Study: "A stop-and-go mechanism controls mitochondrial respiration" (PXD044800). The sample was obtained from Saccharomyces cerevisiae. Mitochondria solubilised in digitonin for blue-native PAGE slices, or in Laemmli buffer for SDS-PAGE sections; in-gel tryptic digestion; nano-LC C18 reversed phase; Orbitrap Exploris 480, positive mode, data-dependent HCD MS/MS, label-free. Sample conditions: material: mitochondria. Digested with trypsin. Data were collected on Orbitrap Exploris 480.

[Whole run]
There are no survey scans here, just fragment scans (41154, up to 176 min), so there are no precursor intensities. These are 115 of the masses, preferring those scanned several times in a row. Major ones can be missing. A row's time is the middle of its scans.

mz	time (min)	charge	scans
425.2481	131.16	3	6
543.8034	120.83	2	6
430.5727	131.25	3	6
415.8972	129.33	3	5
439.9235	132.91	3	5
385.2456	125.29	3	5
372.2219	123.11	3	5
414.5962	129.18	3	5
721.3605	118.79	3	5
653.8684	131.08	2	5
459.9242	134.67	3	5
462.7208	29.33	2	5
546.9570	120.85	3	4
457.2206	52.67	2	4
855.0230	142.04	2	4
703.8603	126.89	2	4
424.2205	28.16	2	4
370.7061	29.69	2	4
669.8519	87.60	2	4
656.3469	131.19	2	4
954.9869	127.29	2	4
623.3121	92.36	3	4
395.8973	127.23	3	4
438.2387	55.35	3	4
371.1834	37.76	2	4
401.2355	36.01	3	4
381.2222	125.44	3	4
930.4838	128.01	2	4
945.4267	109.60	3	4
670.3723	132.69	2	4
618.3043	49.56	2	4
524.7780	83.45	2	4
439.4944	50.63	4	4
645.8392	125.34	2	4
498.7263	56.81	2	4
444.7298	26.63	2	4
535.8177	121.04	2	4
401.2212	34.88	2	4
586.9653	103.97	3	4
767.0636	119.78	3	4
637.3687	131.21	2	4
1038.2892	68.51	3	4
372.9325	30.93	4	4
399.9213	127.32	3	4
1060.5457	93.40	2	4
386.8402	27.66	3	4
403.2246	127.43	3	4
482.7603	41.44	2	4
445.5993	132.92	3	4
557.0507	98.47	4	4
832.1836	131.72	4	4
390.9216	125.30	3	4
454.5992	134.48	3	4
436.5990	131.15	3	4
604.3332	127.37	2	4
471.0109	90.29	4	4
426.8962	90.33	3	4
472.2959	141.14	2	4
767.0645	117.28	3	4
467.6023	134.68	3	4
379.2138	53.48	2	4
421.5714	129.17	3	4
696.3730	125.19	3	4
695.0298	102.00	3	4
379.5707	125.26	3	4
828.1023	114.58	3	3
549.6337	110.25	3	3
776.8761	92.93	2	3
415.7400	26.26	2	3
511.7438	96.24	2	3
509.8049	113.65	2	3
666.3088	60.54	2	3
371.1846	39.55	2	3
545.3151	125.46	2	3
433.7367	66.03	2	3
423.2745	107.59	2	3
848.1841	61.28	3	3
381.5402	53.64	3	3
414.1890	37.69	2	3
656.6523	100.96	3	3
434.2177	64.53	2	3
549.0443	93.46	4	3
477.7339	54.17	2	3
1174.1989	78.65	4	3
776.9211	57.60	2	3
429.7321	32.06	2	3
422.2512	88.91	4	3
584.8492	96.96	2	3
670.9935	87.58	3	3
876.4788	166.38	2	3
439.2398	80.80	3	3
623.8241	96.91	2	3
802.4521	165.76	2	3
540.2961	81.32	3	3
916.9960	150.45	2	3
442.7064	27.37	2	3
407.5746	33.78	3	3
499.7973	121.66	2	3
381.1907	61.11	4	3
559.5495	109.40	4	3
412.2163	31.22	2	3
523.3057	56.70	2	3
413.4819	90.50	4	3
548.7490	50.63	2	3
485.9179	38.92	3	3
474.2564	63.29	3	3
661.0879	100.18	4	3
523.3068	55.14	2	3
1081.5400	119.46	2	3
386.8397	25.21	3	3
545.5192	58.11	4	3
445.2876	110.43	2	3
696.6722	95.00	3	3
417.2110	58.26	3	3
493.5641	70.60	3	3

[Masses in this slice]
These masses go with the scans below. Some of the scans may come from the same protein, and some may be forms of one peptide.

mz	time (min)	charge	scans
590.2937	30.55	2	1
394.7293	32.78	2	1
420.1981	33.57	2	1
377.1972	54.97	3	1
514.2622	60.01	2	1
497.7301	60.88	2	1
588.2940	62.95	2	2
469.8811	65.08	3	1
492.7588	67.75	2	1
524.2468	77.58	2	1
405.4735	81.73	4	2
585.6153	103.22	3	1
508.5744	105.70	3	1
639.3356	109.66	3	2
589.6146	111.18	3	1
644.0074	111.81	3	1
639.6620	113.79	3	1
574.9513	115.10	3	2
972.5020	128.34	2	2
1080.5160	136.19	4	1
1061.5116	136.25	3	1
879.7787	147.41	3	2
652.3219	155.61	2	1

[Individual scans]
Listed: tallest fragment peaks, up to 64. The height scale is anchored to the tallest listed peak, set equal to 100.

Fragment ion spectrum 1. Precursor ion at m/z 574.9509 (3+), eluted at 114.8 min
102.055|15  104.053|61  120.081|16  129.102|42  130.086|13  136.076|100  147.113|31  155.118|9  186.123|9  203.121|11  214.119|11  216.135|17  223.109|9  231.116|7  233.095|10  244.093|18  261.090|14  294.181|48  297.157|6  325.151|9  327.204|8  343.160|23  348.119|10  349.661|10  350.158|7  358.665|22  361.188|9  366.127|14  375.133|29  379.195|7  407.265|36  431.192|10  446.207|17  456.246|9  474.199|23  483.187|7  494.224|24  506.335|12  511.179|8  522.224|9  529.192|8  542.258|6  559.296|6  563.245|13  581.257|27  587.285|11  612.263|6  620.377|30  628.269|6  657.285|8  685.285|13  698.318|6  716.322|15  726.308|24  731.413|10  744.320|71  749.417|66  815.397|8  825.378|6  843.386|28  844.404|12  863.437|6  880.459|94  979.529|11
Fragment matches: 147.11 (y1+), 294.18 (y2+), 407.27 (y3+), 506.34 (y4+), 620.38 (y5+), 749.42 (y6+), 880.46 (y7+), 979.53 (y8+), 216.14 (b2+), 379.20 (b3+), 494.22 (b4+), 581.26 (b5+), 744.32 (b6+), 843.39 (b7+), 129.10 (y1-H2O+), 130.09 (y1-NH3+), 731.41 (y6-H2O+), 863.44 (y7-NH3+), 361.19 (b3-H2O+), 563.25 (b5-H2O+), 726.31 (b6-H2O+), 825.38 (b7-H2O+), 716.32 (a6+), 815.40 (a7+), 186.12 (int NV-CO), 203.12 (int VM-CO), 214.12 (int NV), 231.12 (int VM), 233.10 (int ME-CO), 244.09 (int EN), 261.09 (int ME), 325.15 (int ENV-H2O), 327.20 (int NVL), 343.16 (int ENV), 348.12 (int YDS-H2O), 366.13 (int YDS), 375.13 (int MEN), 456.25 (int ENVL), 474.20 (int VMEN), 529.19 (int YDSY), 102.06 (Imm-E), 104.05 (Imm-M), 120.08 (Imm-F), 136.08 (Imm-Y)
Plausible peptides:
1. SKYDSYVMENVLFK (confidence 99%)
From: Probable 2-methylcitrate dehydratase (PDH1, Q12428)

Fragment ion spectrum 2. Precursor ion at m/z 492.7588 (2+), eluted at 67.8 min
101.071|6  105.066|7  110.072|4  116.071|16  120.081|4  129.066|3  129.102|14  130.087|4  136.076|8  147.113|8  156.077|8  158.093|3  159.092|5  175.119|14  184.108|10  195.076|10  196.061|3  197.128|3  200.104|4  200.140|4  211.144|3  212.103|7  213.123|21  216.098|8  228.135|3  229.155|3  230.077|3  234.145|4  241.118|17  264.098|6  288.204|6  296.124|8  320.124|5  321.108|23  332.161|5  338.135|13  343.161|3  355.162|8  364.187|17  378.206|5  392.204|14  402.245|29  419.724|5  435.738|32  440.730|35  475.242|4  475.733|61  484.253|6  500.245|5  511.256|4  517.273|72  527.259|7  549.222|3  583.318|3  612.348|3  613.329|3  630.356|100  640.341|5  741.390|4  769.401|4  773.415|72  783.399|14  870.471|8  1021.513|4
Fragment matches: 175.12 (y1+), 288.20 (y2+), 402.25 (y3+), 517.27 (y4+), 630.36 (y5+), 773.42 (y6+), 870.47 (y7+), 435.74 (y7++), 212.10 (b2+), 355.16 (b3+), 158.09 (y1-NH3+), 500.25 (y4-NH3+), 612.35 (y5-H2O+), 613.33 (y5-NH3+), 378.21 (y6-H2O++), 195.08 (b2-NH3+), 338.14 (b3-NH3+), 184.11 (a2+), 200.14 (int NL-CO), 213.12 (int PE[Methyl]-CO), 228.14 (int NL), 230.08 (int DN), 241.12 (int PE[Methyl]), 343.16 (int IDN)
Plausible peptides:
1. NPE[Methyl]IDNLR (confidence 90%)
From: Probable 2-methylcitrate dehydratase (PDH1, Q12428)

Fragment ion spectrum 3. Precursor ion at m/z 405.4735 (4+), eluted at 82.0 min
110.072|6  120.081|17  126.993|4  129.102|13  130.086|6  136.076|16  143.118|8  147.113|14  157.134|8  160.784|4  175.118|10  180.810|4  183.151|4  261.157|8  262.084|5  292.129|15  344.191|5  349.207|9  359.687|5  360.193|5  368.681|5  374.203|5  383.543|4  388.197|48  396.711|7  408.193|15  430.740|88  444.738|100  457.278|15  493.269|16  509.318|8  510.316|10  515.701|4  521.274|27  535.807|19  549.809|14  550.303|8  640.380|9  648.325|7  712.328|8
Fragment matches: 147.11 (y1+), 261.16 (y2+), 408.19 (y3+), 521.27 (y4+), 359.69 (b5++), 388.20 (b6++), 444.74 (b7++), 493.27 (b8++), 549.81 (b9++), 129.10 (y1-H2O+), 130.09 (y1-NH3+), 457.28 (y4-CH4SO+), 120.08 (Imm-F)
Plausible peptides:
1. FRREEGIPLLM[Oxidation]NK (confidence 99%)
From: Probable 2-methylcitrate dehydratase (PDH1, Q12428)

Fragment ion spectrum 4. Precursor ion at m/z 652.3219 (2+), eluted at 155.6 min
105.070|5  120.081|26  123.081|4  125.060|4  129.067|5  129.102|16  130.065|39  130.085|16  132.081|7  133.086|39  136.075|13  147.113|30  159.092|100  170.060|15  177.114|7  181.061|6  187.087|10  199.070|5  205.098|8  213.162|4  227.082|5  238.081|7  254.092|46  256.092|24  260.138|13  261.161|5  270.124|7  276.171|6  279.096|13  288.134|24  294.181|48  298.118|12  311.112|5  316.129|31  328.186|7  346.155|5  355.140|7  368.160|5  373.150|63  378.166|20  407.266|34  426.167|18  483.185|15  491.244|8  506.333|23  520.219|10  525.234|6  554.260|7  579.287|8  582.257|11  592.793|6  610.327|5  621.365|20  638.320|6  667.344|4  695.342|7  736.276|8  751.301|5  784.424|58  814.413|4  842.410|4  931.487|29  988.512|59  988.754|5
Fragment matches: 147.11 (y1+), 294.18 (y2+), 407.27 (y3+), 506.33 (y4+), 621.37 (y5+), 784.42 (y6+), 931.49 (y7+), 988.51 (y8+), 316.13 (b2+), 373.15 (b3+), 520.22 (b4+), 129.10 (y1-H2O+), 130.09 (y1-NH3+), 276.17 (y2-H2O+), 579.29 (y9-NH3++), 298.12 (b2-H2O+), 355.14 (b3-H2O+), 288.13 (a2+), 205.10 (int GF), 213.16 (int VL), 261.16 (int LF), 279.10 (int YD), 328.19 (int DVL), 368.16 (int GFY), 378.17 (int YDV), 426.17 (int FYD), 483.19 (int GFYD), 525.23 (int FYDV), 120.08 (Imm-F), 136.08 (Imm-Y), 159.09 (Imm-W)
Plausible peptides:
1. [Formyl]-TWGFYDVLFK (confidence 85%)
2. another sequence or form (confidence 15%)
From: Probable 2-methylcitrate dehydratase (PDH1, Q12428)

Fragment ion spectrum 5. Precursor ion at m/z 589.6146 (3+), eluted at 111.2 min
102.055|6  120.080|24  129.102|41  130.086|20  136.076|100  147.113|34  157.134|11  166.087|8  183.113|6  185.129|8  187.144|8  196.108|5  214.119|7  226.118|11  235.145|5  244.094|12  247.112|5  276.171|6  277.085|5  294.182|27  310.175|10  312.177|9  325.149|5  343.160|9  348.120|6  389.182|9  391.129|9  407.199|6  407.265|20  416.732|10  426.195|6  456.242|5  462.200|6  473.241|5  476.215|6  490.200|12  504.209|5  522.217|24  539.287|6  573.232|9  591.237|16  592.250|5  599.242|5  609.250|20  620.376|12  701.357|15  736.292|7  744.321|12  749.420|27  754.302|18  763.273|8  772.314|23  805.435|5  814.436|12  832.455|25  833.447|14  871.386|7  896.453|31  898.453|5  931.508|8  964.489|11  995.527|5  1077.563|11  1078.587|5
Relative to scan 1, the neutral mass is about 43.99 Da heavier. Shared peaks include that scan's y1+, y2+, y3+, y5+ and y6+.
Fragment matches: 147.11 (y1+), 294.18 (y2+), 407.27 (y3+), 620.38 (y5+), 749.42 (y6+), 896.45 (y7+), 995.53 (y8+), 522.22 (b4+), 609.25 (b5+), 772.31 (b6+), 871.39 (b7+), 129.10 (y1-H2O+), 130.09 (y1-NH3+), 276.17 (y2-H2O+), 832.46 (y7-CH4SO+), 226.12 (b2-H2O+), 389.18 (b3-H2O+), 504.21 (b4-H2O+), 591.24 (b5-H2O+), 754.30 (b6-H2O+), 744.32 (a6+), 214.12 (int NV), 244.09 (int EN), 247.11 (int VM[Oxidation]), 277.09 (int M[Oxidation]E), 325.15 (int ENV-H2O), 343.16 (int ENV), 391.13 (int M[Oxidation]EN), 456.24 (int ENVL), 490.20 (int VM[Oxidation]EN), 102.06 (Imm-E), 120.08 (Imm-F), 136.08 (Imm-Y)
Plausible peptides:
1. [Formyl]-SKYDSYVM[Oxidation]ENVLFK (confidence 85%)
2. another sequence or form (confidence 15%)
From: Probable 2-methylcitrate dehydratase (PDH1, Q12428)

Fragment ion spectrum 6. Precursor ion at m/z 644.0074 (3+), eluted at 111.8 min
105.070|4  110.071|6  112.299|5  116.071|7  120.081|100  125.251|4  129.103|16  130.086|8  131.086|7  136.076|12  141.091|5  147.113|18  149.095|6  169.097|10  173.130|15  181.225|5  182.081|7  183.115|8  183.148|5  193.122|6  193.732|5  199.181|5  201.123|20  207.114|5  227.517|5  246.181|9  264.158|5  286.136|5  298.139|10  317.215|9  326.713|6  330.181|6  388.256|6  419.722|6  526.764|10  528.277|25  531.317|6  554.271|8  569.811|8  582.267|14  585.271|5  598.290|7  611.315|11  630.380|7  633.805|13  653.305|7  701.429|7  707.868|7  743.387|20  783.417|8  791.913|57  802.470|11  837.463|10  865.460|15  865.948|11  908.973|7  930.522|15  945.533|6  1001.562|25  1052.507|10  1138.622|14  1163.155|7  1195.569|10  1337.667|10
Fragment matches: 147.11 (y1+), 246.18 (y2+), 317.22 (y3+), 388.26 (y4+), 531.32 (y5+), 630.38 (y6+), 701.43 (y7+), 802.47 (y8+), 930.52 (y9+), 1001.56 (y10+), 1138.62 (y11+), 569.81 (y11++), 707.87 (y13++), 743.39 (y14++), 791.91 (y15++), 528.28 (y15+++), 865.46 (y16++), 908.97 (y17++), 201.12 (b2+), 129.10 (y1-H2O+), 130.09 (y1-NH3+), 783.42 (y15-NH3++), 183.12 (b2-H2O+), 330.18 (b3-H2O+), 173.13 (a2+), 169.10 (int PA), 298.14 (int PAE), 582.27 (int PAEFH), 653.31 (int PAEFHA), 110.07 (Imm-H), 120.08 (Imm-F)
Plausible peptides:
1. ISFPAEFHAQTAVE[Methyl]AAVK (confidence 90%)
From: Probable 2-methylcitrate dehydratase (PDH1, Q12428)

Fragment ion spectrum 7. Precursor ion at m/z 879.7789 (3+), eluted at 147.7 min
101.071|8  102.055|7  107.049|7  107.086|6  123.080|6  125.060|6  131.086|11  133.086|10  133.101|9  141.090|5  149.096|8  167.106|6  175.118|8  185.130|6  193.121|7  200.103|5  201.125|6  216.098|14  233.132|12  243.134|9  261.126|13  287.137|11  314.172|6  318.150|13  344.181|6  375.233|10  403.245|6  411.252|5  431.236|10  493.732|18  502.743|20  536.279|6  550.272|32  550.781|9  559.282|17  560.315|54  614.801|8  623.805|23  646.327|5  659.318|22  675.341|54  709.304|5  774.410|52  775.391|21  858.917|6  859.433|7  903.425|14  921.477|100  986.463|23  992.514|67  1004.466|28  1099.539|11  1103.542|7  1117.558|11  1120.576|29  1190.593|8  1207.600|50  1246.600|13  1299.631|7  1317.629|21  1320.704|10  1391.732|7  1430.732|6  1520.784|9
Fragment matches: 175.12 (y1+), 375.23 (y3+), 560.32 (y5+), 675.34 (y6+), 774.41 (y7+), 921.48 (y8+), 992.51 (y9+), 1120.58 (y10+), 1207.60 (y11+), 1320.70 (y12+), 1391.73 (y13+), 1520.78 (y14+), 261.13 (b2+), 318.15 (b3+), 431.24 (b4+), 646.33 (b6+), 903.43 (b8+), 1004.47 (b9+), 1117.56 (b10+), 1246.60 (b11+), 1317.63 (b12+), 1430.73 (b13+), 1103.54 (y10-NH3+), 1190.59 (y11-NH3+), 859.43 (y16-NH3++), 986.46 (b9-H2O+), 1099.54 (b10-H2O+), 1299.63 (b12-H2O+), 233.13 (a2+), 185.13 (int AL), 200.10 (int QA), 201.13 (int LS), 216.10 (int SQ), 243.13 (int IE), 287.14 (int SQA), 314.17 (int IEA), 344.18 (int TIE), 101.07 (Imm-Q), 102.06 (Imm-E)
Plausible peptides:
1. M[Oxidation]LGLSQEQTIEALSQAFVDGQSLR (confidence 99%)
From: Probable 2-methylcitrate dehydratase (PDH1, Q12428)

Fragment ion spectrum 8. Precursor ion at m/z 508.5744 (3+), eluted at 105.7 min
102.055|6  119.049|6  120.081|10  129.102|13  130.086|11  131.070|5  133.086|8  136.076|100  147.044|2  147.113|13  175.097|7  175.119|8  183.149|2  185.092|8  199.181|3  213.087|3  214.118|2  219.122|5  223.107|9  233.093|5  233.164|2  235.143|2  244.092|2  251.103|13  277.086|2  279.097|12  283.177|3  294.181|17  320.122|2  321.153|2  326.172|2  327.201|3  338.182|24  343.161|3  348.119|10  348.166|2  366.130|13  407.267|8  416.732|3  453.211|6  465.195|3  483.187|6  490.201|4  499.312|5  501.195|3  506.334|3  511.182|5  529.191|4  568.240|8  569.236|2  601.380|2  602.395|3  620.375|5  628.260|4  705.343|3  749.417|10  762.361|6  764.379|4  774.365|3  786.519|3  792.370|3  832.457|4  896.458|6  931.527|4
Against scan 1, the neutral mass is about 199.13 Da lighter. Shared peaks include that scan's y1+, y2+, y3+, y4+, y5+ and y6+.
Fragment matches: 147.11 (y1+), 294.18 (y2+), 407.27 (y3+), 506.33 (y4+), 620.38 (y5+), 749.42 (y6+), 896.46 (y7+), 279.10 (b2+), 366.13 (b3+), 529.19 (b4+), 628.26 (b5+), 129.10 (y1-H2O+), 130.09 (y1-NH3+), 832.46 (y7-CH4SO+), 931.53 (y8-CH4SO+), 348.12 (b3-H2O+), 511.18 (b4-H2O+), 251.10 (a2+), 501.20 (a4+), 762.36 (precursor++), 214.12 (int NV), 244.09 (int EN), 277.09 (int M[Oxidation]E), 327.20 (int NVL), 343.16 (int ENV), 465.20 (int DSYV), 102.06 (Imm-E), 120.08 (Imm-F), 136.08 (Imm-Y)
Plausible peptides:
1. YDSYVM[Oxidation]ENVLFK (confidence 99%)
From: Probable 2-methylcitrate dehydratase (PDH1, Q12428)

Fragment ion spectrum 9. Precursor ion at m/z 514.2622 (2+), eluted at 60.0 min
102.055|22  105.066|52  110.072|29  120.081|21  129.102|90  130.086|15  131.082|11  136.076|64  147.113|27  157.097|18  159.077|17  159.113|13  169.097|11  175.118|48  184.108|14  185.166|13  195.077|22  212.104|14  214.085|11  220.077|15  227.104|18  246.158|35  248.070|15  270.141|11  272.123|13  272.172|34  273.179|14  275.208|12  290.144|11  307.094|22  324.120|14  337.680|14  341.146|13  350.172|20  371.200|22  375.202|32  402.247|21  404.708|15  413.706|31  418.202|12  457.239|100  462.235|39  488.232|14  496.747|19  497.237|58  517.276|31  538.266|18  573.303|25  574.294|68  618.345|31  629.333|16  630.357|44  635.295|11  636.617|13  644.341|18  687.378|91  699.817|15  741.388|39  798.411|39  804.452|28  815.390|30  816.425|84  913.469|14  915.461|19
Against scan 2, the neutral mass is about 43.01 Da heavier. Recurring here: scan 2's b2+, y1+ and y3+. Moved by the same mass, divided by the ion's charge: that scan's y6+ to 816.43, y7+ to 913.47, y7++ to 457.24.
Fragment matches: 175.12 (y1+), 402.25 (y3+), 574.29 (y4+), 687.38 (y5+), 816.43 (y6+), 913.47 (y7+), 457.24 (y7++), 212.10 (b2+), 341.15 (b3+), 798.41 (y6-H2O+), 195.08 (b2-NH3+), 324.12 (b3-NH3+), 184.11 (a2+), 102.06 (Imm-E)
Plausible peptides:
1. NPEID[Carbamidomethyl]NLR (confidence 75%)
2. another sequence or form (confidence 25%)
From: Probable 2-methylcitrate dehydratase (PDH1, Q12428), if the peptide is right

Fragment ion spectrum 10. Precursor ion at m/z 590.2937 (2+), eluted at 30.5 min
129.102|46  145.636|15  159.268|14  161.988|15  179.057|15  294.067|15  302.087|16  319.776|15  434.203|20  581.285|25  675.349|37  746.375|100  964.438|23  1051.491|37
Fragment matches: 675.35 (y7+), 746.38 (y8+), 964.44 (y9+), 1051.49 (y10+), 434.20 (b3+), 581.29 (precursor-H2O++)
Plausible peptides:
1. KSW[Dioxidation]AAGDAVSR (confidence 40%)
2. another sequence or form (confidence 60%)
From: Probable 2-methylcitrate dehydratase (PDH1, Q12428), if the peptide is right

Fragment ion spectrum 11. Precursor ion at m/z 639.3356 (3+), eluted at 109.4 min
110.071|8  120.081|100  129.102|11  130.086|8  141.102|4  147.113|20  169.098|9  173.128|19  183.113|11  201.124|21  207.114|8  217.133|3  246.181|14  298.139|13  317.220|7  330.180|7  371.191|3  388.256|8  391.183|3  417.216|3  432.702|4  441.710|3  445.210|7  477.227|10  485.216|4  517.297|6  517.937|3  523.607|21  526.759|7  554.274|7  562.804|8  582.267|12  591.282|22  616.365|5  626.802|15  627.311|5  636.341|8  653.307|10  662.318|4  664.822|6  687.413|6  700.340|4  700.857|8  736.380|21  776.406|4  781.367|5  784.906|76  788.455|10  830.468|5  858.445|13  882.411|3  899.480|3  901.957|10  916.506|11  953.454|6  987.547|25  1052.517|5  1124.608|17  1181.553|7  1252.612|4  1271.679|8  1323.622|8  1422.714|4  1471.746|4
Compared with scan 6, the neutral mass is about 14.02 Da lighter. Recurring here: that scan's b2+, y1+, y2+, y3+ and y4+. Shifted by that mass: that scan's y5+ to 517.30, y6+ to 616.37, y8+ to 788.46, y9+ to 916.51, y10+ to 987.55.
Fragment matches: 147.11 (y1+), 246.18 (y2+), 317.22 (y3+), 388.26 (y4+), 517.30 (y5+), 616.37 (y6+), 788.46 (y8+), 916.51 (y9+), 987.55 (y10+), 1124.61 (y11+), 562.80 (y11++), 1271.68 (y12+), 636.34 (y12++), 700.86 (y13++), 1471.75 (y14+), 736.38 (y14++), 784.91 (y15++), 523.61 (y15+++), 858.45 (y16++), 901.96 (y17++), 201.12 (b2+), 129.10 (y1-H2O+), 130.09 (y1-NH3+), 899.48 (y9-NH3+), 183.11 (b2-H2O+), 330.18 (b3-H2O+), 627.31 (b6-H2O+), 173.13 (a2+), 141.10 (int PA-CO), 169.10 (int PA), 298.14 (int PAE), 371.19 (int AVEA), 445.21 (int FPAE), 485.22 (int AEFH), 582.27 (int PAEFH), 653.31 (int PAEFHA), 110.07 (Imm-H), 120.08 (Imm-F)
Plausible peptides:
1. ISFPAEFHAQTAVEAAVK (confidence 99%)
From: Probable 2-methylcitrate dehydratase (PDH1, Q12428)

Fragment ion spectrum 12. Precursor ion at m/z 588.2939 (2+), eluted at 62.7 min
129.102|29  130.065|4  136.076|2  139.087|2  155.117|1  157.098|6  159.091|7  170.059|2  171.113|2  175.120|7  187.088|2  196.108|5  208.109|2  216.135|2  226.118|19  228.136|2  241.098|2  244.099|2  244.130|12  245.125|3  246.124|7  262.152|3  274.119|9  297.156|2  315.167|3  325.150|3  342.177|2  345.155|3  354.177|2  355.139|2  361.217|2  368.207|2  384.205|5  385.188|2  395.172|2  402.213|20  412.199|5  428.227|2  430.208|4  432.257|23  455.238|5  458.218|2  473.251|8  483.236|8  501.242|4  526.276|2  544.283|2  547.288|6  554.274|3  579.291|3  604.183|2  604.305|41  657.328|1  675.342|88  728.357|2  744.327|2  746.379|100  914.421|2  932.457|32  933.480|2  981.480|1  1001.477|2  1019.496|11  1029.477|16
Fragment matches: 175.12 (y1+), 262.15 (y2+), 361.22 (y3+), 432.26 (y4+), 547.29 (y5+), 604.31 (y6+), 675.34 (y7+), 746.38 (y8+), 932.46 (y9+), 1019.50 (y10+), 157.10 (b1+), 244.13 (b2+), 430.21 (b3+), 501.24 (b4+), 744.33 (b7+), 914.42 (b9+), 1001.48 (b10+), 245.13 (y2-NH3+), 657.33 (y7-H2O+), 728.36 (y8-H2O+), 458.22 (y9-NH3++), 226.12 (b2-H2O+), 412.20 (b3-H2O+), 483.24 (b4-H2O+), 554.27 (b5-H2O+), 129.10 (a1+), 216.14 (a2+), 402.21 (a3+), 473.25 (a4+), 579.29 (precursor-H2O++), 171.11 (int AV), 246.12 (int SW-CO), 274.12 (int SW), 345.16 (int SWA), 159.09 (Imm-W)
Plausible peptides:
1. [Formyl]-KSWAAGDAVSR (confidence 70%)
2. K[Formyl]SWAAGDAVSR (confidence 15%)
From: Probable 2-methylcitrate dehydratase (PDH1, Q12428)

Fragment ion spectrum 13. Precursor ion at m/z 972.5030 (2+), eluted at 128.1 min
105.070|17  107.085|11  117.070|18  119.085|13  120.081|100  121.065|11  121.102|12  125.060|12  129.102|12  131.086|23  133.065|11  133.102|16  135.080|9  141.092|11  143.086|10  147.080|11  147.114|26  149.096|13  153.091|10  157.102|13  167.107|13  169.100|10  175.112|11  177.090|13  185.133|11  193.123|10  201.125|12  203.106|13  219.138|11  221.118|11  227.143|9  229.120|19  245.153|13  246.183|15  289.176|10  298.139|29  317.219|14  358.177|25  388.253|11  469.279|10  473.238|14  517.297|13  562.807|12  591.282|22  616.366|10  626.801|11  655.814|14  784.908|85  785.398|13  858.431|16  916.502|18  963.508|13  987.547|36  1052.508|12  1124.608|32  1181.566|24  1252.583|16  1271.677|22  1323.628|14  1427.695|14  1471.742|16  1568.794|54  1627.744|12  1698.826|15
Compared with scan 11, this peptide measures about 28.01 Da heavier. Shared peaks include that scan's y9+, y10+, y11+, y11++, y12+, y14+, y15++ and y16++.
Fragment matches: 147.11 (y1+), 246.18 (y2+), 317.22 (y3+), 388.25 (y4+), 517.30 (y5+), 616.37 (y6+), 916.50 (y9+), 987.55 (y10+), 1124.61 (y11+), 562.81 (y11++), 1271.68 (y12+), 1471.74 (y14+), 1568.79 (y15+), 784.91 (y15++), 858.43 (y16++), 229.12 (b2+), 473.24 (b4+), 1427.70 (b13+), 1627.74 (b15+), 1698.83 (b16+), 129.10 (y1-H2O+), 358.18 (b3-H2O+), 655.81 (b12-H2O++), 201.13 (a2+), 963.51 (precursor-H2O++), 298.14 (int PAE), 120.08 (Imm-F)
Plausible peptides:
1. [Formyl]-ISFPAEFHAQTAVEAAVK (confidence 85%)
2. another sequence or form (confidence 15%)
From: Probable 2-methylcitrate dehydratase (PDH1, Q12428)

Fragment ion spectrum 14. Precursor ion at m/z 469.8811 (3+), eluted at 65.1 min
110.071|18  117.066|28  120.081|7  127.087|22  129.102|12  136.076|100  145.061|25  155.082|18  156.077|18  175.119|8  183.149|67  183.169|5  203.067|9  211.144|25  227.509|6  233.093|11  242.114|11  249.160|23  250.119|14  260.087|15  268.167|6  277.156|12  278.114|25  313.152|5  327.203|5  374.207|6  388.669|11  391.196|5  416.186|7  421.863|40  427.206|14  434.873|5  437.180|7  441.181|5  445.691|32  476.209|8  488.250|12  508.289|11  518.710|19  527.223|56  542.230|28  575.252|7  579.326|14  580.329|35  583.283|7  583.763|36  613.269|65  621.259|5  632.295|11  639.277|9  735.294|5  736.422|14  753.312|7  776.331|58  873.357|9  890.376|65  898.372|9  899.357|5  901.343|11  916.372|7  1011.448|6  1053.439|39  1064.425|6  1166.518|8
Fragment matches: 156.08 (y1+), 427.21 (y3+), 542.23 (y4+), 613.27 (y5+), 776.33 (y6+), 388.67 (y6++), 890.38 (y7+), 445.69 (y7++), 1053.44 (y8+), 527.22 (y8++), 1166.52 (y9+), 583.76 (y9++), 421.86 (y10+++), 145.06 (b2+), 242.11 (b3+), 873.36 (y7-NH3+), 437.18 (y7-NH3++), 518.71 (y8-NH3++), 575.25 (y9-NH3++), 117.07 (a2+), 127.09 (int GP-CO), 155.08 (int GP), 183.15 (int PL-CO), 211.14 (int PL), 249.16 (int LY-CO), 250.12 (int YN-CO), 268.17 (int GPL), 277.16 (int LY), 278.11 (int YN), 374.21 (int PLY), 391.20 (int LYN), 488.25 (int PLYN), 110.07 (Imm-H), 136.08 (Imm-Y)
Plausible peptides:
1. SGPLYNYADRDH (confidence 99%)
From: Probable 2-methylcitrate dehydratase (PDH1, Q12428)

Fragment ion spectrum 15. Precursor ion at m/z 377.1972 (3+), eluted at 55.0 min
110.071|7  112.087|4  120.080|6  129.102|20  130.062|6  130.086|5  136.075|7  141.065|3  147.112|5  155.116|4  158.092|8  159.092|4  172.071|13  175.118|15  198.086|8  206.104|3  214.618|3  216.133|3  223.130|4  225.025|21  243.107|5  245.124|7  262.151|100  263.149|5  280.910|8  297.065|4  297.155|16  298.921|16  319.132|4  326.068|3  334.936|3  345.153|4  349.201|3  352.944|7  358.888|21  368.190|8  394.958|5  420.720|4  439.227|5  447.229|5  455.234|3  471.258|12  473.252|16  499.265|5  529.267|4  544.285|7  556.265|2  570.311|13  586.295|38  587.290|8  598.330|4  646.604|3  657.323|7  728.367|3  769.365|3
Fragment matches: 175.12 (y1+), 262.15 (y2+), 529.27 (y5+), 586.30 (y6+), 657.32 (y7+), 728.37 (y8+), 216.13 (b2+), 473.25 (b4+), 544.29 (b5+), 769.37 (b8+), 158.09 (y1-NH3+), 245.12 (y2-NH3+), 455.23 (b4-H2O+), 345.15 (int SWA), 112.09 (Imm-R-NH3), 159.09 (Imm-W)
Plausible peptides:
1. KSWAAGD[Dehydrated]AVSR (confidence 85%)
2. another sequence or form (confidence 15%)
From: Probable 2-methylcitrate dehydratase (PDH1, Q12428)

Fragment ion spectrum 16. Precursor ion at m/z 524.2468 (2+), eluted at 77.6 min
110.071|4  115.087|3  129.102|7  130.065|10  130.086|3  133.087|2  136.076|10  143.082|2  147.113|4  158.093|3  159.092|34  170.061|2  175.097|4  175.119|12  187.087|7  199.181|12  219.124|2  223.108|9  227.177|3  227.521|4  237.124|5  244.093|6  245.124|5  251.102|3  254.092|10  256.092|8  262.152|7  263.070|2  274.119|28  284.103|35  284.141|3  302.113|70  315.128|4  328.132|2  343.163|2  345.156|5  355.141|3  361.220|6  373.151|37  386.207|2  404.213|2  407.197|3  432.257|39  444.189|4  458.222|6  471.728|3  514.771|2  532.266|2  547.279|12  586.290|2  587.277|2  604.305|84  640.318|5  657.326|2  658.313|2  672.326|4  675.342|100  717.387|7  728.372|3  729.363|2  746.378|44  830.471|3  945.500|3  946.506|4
Fragment matches: 175.12 (y1+), 262.15 (y2+), 361.22 (y3+), 432.26 (y4+), 547.28 (y5+), 604.31 (y6+), 675.34 (y7+), 746.38 (y8+), 302.11 (b2+), 373.15 (b3+), 444.19 (b4+), 158.09 (y1-NH3+), 245.12 (y2-NH3+), 586.29 (y6-H2O+), 587.28 (y6-NH3+), 657.33 (y7-H2O+), 658.31 (y7-NH3+), 728.37 (y8-H2O+), 458.22 (y9-NH3++), 284.10 (b2-H2O+), 355.14 (b3-H2O+), 274.12 (a2+), 345.16 (a3+), 115.09 (int AA-CO), 143.08 (int AA), 244.09 (int AGD), 315.13 (int AAGD), 343.16 (int GDAV), 159.09 (Imm-W)
Plausible peptides:
1. [Formyl]-SWAAGDAVSR (confidence 85%)
2. another sequence or form (confidence 15%)
From: Probable 2-methylcitrate dehydratase (PDH1, Q12428)

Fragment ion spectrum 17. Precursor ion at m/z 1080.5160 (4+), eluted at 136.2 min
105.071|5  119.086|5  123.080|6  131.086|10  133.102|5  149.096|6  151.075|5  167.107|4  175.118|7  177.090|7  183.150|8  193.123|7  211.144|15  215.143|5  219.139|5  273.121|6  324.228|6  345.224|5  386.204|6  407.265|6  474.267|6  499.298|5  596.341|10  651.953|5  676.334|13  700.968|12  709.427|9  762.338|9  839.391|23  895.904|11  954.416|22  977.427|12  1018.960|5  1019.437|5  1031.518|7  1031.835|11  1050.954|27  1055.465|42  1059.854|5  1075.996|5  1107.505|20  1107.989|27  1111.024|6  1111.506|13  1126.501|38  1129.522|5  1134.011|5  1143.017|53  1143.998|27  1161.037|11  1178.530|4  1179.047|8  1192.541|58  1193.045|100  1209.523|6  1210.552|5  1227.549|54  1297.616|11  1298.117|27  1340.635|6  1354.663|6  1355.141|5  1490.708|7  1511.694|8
Fragment matches: 175.12 (y1+), 345.22 (y3+), 474.27 (y4+), 676.33 (y6+), 839.39 (y7+), 954.42 (y8+), 1055.47 (y9+), 1126.50 (y10+), 1227.55 (y11+), 1340.64 (y12+), 1511.69 (y14+), 895.90 (b15++), 977.43 (b16++), 651.95 (b16+++), 1050.95 (b17++), 700.97 (b17+++), 1107.51 (b18++), 1143.02 (b19++), 762.34 (b19+++), 1192.54 (b20++), 1297.62 (b22++), 1031.52 (b27+++), 1209.52 (y11-H2O+), 1134.01 (b19-H2O++), 1076.00 (precursor-H2O++++), 183.15 (int PL-CO), 211.14 (int PL), 273.12 (int TGN), 324.23 (int PLI), 386.20 (int ITGN), 596.34 (int PLITGN), 1193.05 (b20++ 13C), 1298.12 (b22++ 13C)
Plausible peptides:
1. SGPLYNYADRDHC[Carbamidomethyl]IQYM[Oxidation]IAVPLITGNLTATDYSDEVAR (confidence 90%)
From: Probable 2-methylcitrate dehydratase (PDH1, Q12428)

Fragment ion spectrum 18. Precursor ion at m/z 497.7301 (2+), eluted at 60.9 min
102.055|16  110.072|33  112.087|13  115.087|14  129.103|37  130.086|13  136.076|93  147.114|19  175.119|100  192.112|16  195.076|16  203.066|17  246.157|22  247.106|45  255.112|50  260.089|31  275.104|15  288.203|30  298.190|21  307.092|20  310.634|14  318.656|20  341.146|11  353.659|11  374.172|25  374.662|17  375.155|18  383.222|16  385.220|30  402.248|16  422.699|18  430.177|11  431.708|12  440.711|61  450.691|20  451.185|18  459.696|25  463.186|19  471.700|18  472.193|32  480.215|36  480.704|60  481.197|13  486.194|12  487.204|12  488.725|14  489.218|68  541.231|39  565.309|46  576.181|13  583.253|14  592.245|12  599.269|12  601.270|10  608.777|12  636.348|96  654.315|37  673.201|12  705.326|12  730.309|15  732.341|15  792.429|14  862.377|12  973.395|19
Relative to scan 2, the neutral mass is about 9.94 Da heavier. The peaks in common include scan 2's y1+, y2+ and y3+. Moved by the same mass, divided by the ion's charge: scan 2's y7++ to 440.71.
Fragment matches: 175.12 (y1+), 288.20 (y2+), 402.25 (y3+), 541.23 (y4+), 654.32 (y5+), 440.71 (y7++), 341.15 (b3+), 385.22 (y3-NH3+), 318.66 (y5-H2O++), 431.71 (y7-H2O++), 195.08 (b2-NH3+), 576.18 (b5-NH3+), 488.73 (precursor-H2O++), 489.22 (precursor-NH3++), 102.06 (Imm-E), 112.09 (Imm-R-NH3)
Plausible peptides:
1. NPEIDNLR with an aluminium ion in place of three protons (+23.958 Da) (unlocalised) (confidence 90%)
From: Probable 2-methylcitrate dehydratase (PDH1, Q12428)

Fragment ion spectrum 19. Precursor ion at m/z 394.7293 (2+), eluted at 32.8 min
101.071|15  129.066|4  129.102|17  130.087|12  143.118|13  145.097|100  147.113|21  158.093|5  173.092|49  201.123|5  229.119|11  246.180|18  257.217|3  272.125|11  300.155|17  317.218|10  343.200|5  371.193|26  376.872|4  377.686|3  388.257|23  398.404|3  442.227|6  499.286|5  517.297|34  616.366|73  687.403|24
Relative to scan 11, the neutral mass is about 1127.54 Da lighter. Recurring here: that scan's y1+, y2+, y3+, y4+, y5+ and y6+.
Fragment matches: 147.11 (y1+), 246.18 (y2+), 317.22 (y3+), 388.26 (y4+), 517.30 (y5+), 616.37 (y6+), 687.40 (y7+), 173.09 (b2+), 129.10 (y1-H2O+), 130.09 (y1-NH3+), 499.29 (y5-H2O+), 145.10 (a2+), 201.12 (int VE-CO), 229.12 (int VE), 272.13 (int EAA), 300.16 (int AVE), 371.19 (int AVEA)
Plausible peptides:
1. TAVEAAVK (confidence 99%)
From: Probable 2-methylcitrate dehydratase (PDH1, Q12428)

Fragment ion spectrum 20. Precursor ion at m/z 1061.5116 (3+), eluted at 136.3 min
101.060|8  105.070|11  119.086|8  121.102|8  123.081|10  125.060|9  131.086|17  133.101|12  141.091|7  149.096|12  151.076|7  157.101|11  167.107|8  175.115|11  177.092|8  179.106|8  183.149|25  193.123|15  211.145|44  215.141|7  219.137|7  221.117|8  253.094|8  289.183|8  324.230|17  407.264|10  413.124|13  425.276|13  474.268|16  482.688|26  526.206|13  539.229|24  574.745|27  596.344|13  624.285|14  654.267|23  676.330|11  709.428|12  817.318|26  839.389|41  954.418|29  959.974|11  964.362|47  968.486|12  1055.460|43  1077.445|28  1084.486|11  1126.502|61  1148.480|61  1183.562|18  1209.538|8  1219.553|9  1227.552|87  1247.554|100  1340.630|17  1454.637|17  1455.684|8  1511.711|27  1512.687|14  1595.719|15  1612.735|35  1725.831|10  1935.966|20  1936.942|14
Relative to scan 17, the neutral mass is about 1136.52 Da lighter. The peaks in common include that scan's y6+, y7+, y8+, y9+, y10+, y11+, y12+ and y14+. Shifted by that mass, divided by the ion's charge: scan 17's b17++ to 482.69 (b7++ here), b19++ to 574.75 (b9++ here), b20++ to 624.29 (b10++ here).
Fragment matches: 474.27 (y4+), 676.33 (y6+), 839.39 (y7+), 954.42 (y8+), 1055.46 (y9+), 1126.50 (y10+), 1227.55 (y11+), 1340.63 (y12+), 1511.71 (y14+), 1612.74 (y15+), 1725.83 (y16+), 1935.97 (y18+), 968.49 (y18++), 253.09 (b2+), 413.12 (b3+), 526.21 (b4+), 654.27 (b5+), 817.32 (b6+), 964.36 (b7+), 482.69 (b7++), 1077.45 (b8+), 539.23 (b8++), 1148.48 (b9+), 574.75 (b9++), 1247.55 (b10+), 624.29 (b10++), 1209.54 (y11-H2O+), 1595.72 (y15-NH3+), 959.97 (y18-NH3++), 1084.49 (b9-CH4SO+), 1183.56 (b10-CH4SO+), 1219.55 (a10+), 183.15 (int PL-CO), 211.15 (int PL), 215.14 (int IT), 324.23 (int PLI), 425.28 (int PLIT), 596.34 (int PLITGN)
Plausible peptides:
1. DHC[Carbamidomethyl]IQYM[Oxidation]IAVPLITGNLTATDYSDEVAR (confidence 99%)
From: Probable 2-methylcitrate dehydratase (PDH1, Q12428)

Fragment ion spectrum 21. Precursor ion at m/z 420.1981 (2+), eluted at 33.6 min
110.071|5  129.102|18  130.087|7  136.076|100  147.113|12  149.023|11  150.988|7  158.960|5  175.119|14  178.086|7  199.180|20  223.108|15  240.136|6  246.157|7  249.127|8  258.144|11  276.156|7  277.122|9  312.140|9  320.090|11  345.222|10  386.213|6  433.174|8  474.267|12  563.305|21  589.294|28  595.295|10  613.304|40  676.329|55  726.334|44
Compared with scan 17, the neutral mass is about 3479.65 Da lighter. Shared peaks include that scan's y1+, y3+, y4+ and y6+.
Fragment matches: 175.12 (y1+), 246.16 (y2+), 345.22 (y3+), 474.27 (y4+), 589.29 (y5+), 676.33 (y6+), 223.11 (a2+), 136.08 (Imm-Y)
Plausible peptides:
1. YSDEVAR (confidence 99%)
From: Probable 2-methylcitrate dehydratase (PDH1, Q12428)

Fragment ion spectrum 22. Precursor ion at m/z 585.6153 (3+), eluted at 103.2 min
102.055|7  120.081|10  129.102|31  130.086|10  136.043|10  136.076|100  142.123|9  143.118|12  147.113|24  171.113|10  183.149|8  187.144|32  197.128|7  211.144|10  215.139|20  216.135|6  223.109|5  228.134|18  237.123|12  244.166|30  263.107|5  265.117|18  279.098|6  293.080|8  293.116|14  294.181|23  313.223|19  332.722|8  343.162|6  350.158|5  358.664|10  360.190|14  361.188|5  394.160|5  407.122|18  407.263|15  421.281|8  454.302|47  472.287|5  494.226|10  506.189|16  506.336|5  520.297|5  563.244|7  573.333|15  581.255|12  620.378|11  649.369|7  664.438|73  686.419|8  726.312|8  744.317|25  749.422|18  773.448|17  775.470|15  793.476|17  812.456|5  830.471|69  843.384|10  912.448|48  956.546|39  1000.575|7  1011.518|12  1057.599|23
Against scan 1, this peptide measures about 31.99 Da heavier. The peaks in common include scan 1's b6+, b7+, y1+, y2+, y3+, y4+, y5+ and y6+. Moved by the same mass: that scan's y7+ to 912.45, y8+ to 1011.52.
Fragment matches: 147.11 (y1+), 294.18 (y2+), 407.26 (y3+), 506.34 (y4+), 620.38 (y5+), 749.42 (y6+), 912.45 (y7+), 1011.52 (y8+), 216.14 (b2+), 494.23 (b4+), 581.26 (b5+), 744.32 (b6+), 843.38 (b7+), 129.10 (y1-H2O+), 130.09 (y1-NH3+), 361.19 (b3-H2O+), 563.24 (b5-H2O+), 726.31 (b6-H2O+), 343.16 (int ENV), 407.12 (int M[Dioxidation]EN), 506.19 (int VM[Dioxidation]EN), 102.06 (Imm-E), 120.08 (Imm-F), 136.08 (Imm-Y)
Plausible peptides:
1. SKYDSYVM[Dioxidation]ENVLFK (confidence 90%)
From: Probable 2-methylcitrate dehydratase (PDH1, Q12428)

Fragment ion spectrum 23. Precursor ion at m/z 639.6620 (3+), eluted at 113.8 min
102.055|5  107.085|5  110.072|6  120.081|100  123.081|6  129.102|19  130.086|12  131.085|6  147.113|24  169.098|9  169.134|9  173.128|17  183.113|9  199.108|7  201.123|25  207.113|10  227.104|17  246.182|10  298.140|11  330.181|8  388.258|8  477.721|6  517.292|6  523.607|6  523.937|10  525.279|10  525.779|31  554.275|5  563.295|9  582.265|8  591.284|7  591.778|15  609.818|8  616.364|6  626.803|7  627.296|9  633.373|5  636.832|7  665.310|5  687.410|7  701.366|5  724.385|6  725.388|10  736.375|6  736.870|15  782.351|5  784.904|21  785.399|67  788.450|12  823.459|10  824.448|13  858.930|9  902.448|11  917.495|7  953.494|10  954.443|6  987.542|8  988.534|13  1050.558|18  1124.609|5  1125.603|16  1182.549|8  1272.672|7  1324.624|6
Compared with scan 11, this peptide measures about 0.98 Da heavier. The peaks in common include that scan's b2+, y1+, y2+, y4+, y5+, y6+ and y8+. Shifted by that mass, divided by the ion's charge: scan 11's y9+ to 917.50, y10+ to 988.53, y11+ to 1125.60, y11++ to 563.30, y12+ to 1272.67.
Fragment matches: 147.11 (y1+), 246.18 (y2+), 388.26 (y4+), 517.29 (y5+), 616.36 (y6+), 687.41 (y7+), 788.45 (y8+), 917.50 (y9+), 988.53 (y10+), 1125.60 (y11+), 563.30 (y11++), 1272.67 (y12+), 636.83 (y12++), 701.37 (y13++), 736.87 (y14++), 785.40 (y15++), 523.94 (y15+++), 858.93 (y16++), 902.45 (y17++), 201.12 (b2+), 129.10 (y1-H2O+), 130.09 (y1-NH3+), 183.11 (b2-H2O+), 330.18 (b3-H2O+), 173.13 (a2+), 169.10 (int PA), 298.14 (int PAE), 582.27 (int PAEFH), 102.06 (Imm-E), 110.07 (Imm-H), 120.08 (Imm-F)
Plausible peptides:
1. ISFPAEFHAQ[Deamidated]TAVEAAVK (confidence 99%)
From: Probable 2-methylcitrate dehydratase (PDH1, Q12428)

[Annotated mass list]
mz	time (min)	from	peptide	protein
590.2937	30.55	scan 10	KSW[Dioxidation]AAGDAVSR (only a guess)	PDH1, if the peptide is right
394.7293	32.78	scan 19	TAVEAAVK	PDH1
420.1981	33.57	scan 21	YSDEVAR	PDH1
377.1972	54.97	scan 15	KSWAAGD[Dehydrated]AVSR	PDH1
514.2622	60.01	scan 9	NPEID[Carbamidomethyl]NLR (uncertain)	PDH1, if the peptide is right
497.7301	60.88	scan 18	NPEIDNLR with an aluminium ion in place of three protons (+23.958 Da); the site is not settled	PDH1
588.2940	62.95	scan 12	[Formyl]-KSWAAGDAVSR (site uncertain)	PDH1
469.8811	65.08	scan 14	SGPLYNYADRDH	PDH1
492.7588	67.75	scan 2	NPE[Methyl]IDNLR	PDH1
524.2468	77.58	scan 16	[Formyl]-SWAAGDAVSR	PDH1
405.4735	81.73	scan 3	FRREEGIPLLM[Oxidation]NK	PDH1
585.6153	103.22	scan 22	SKYDSYVM[Dioxidation]ENVLFK	PDH1
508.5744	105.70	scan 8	YDSYVM[Oxidation]ENVLFK	PDH1
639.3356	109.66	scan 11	ISFPAEFHAQTAVEAAVK	PDH1
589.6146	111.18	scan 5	[Formyl]-SKYDSYVM[Oxidation]ENVLFK	PDH1
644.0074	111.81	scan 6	ISFPAEFHAQTAVE[Methyl]AAVK	PDH1
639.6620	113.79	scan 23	ISFPAEFHAQ[Deamidated]TAVEAAVK	PDH1
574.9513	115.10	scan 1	SKYDSYVMENVLFK	PDH1
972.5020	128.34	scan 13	[Formyl]-ISFPAEFHAQTAVEAAVK	PDH1
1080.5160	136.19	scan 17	SGPLYNYADRDHC[Carbamidomethyl]IQYM[Oxidation]IAVPLITGNLTATDYSDEVAR	PDH1
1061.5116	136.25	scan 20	DHC[Carbamidomethyl]IQYM[Oxidation]IAVPLITGNLTATDYSDEVAR	PDH1
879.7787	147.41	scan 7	M[Oxidation]LGLSQEQTIEALSQAFVDGQSLR	PDH1
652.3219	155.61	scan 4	[Formyl]-TWGFYDVLFK	PDH1

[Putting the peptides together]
- Scans 1, 2, 3, 4, 5, 6, 7, 8, 11, 12, 13, 14, 15, 16, 17, 18, 19, 20, 21, 22 and 23: 14 peptides of Probable 2-methylcitrate dehydratase (PDH1, Q12428). These scans cover residues 214-237, 249-259, 283-292, 302-333, 366-411 and 461-473 of its 516 residues. Scans 9 and 10 may belong here too.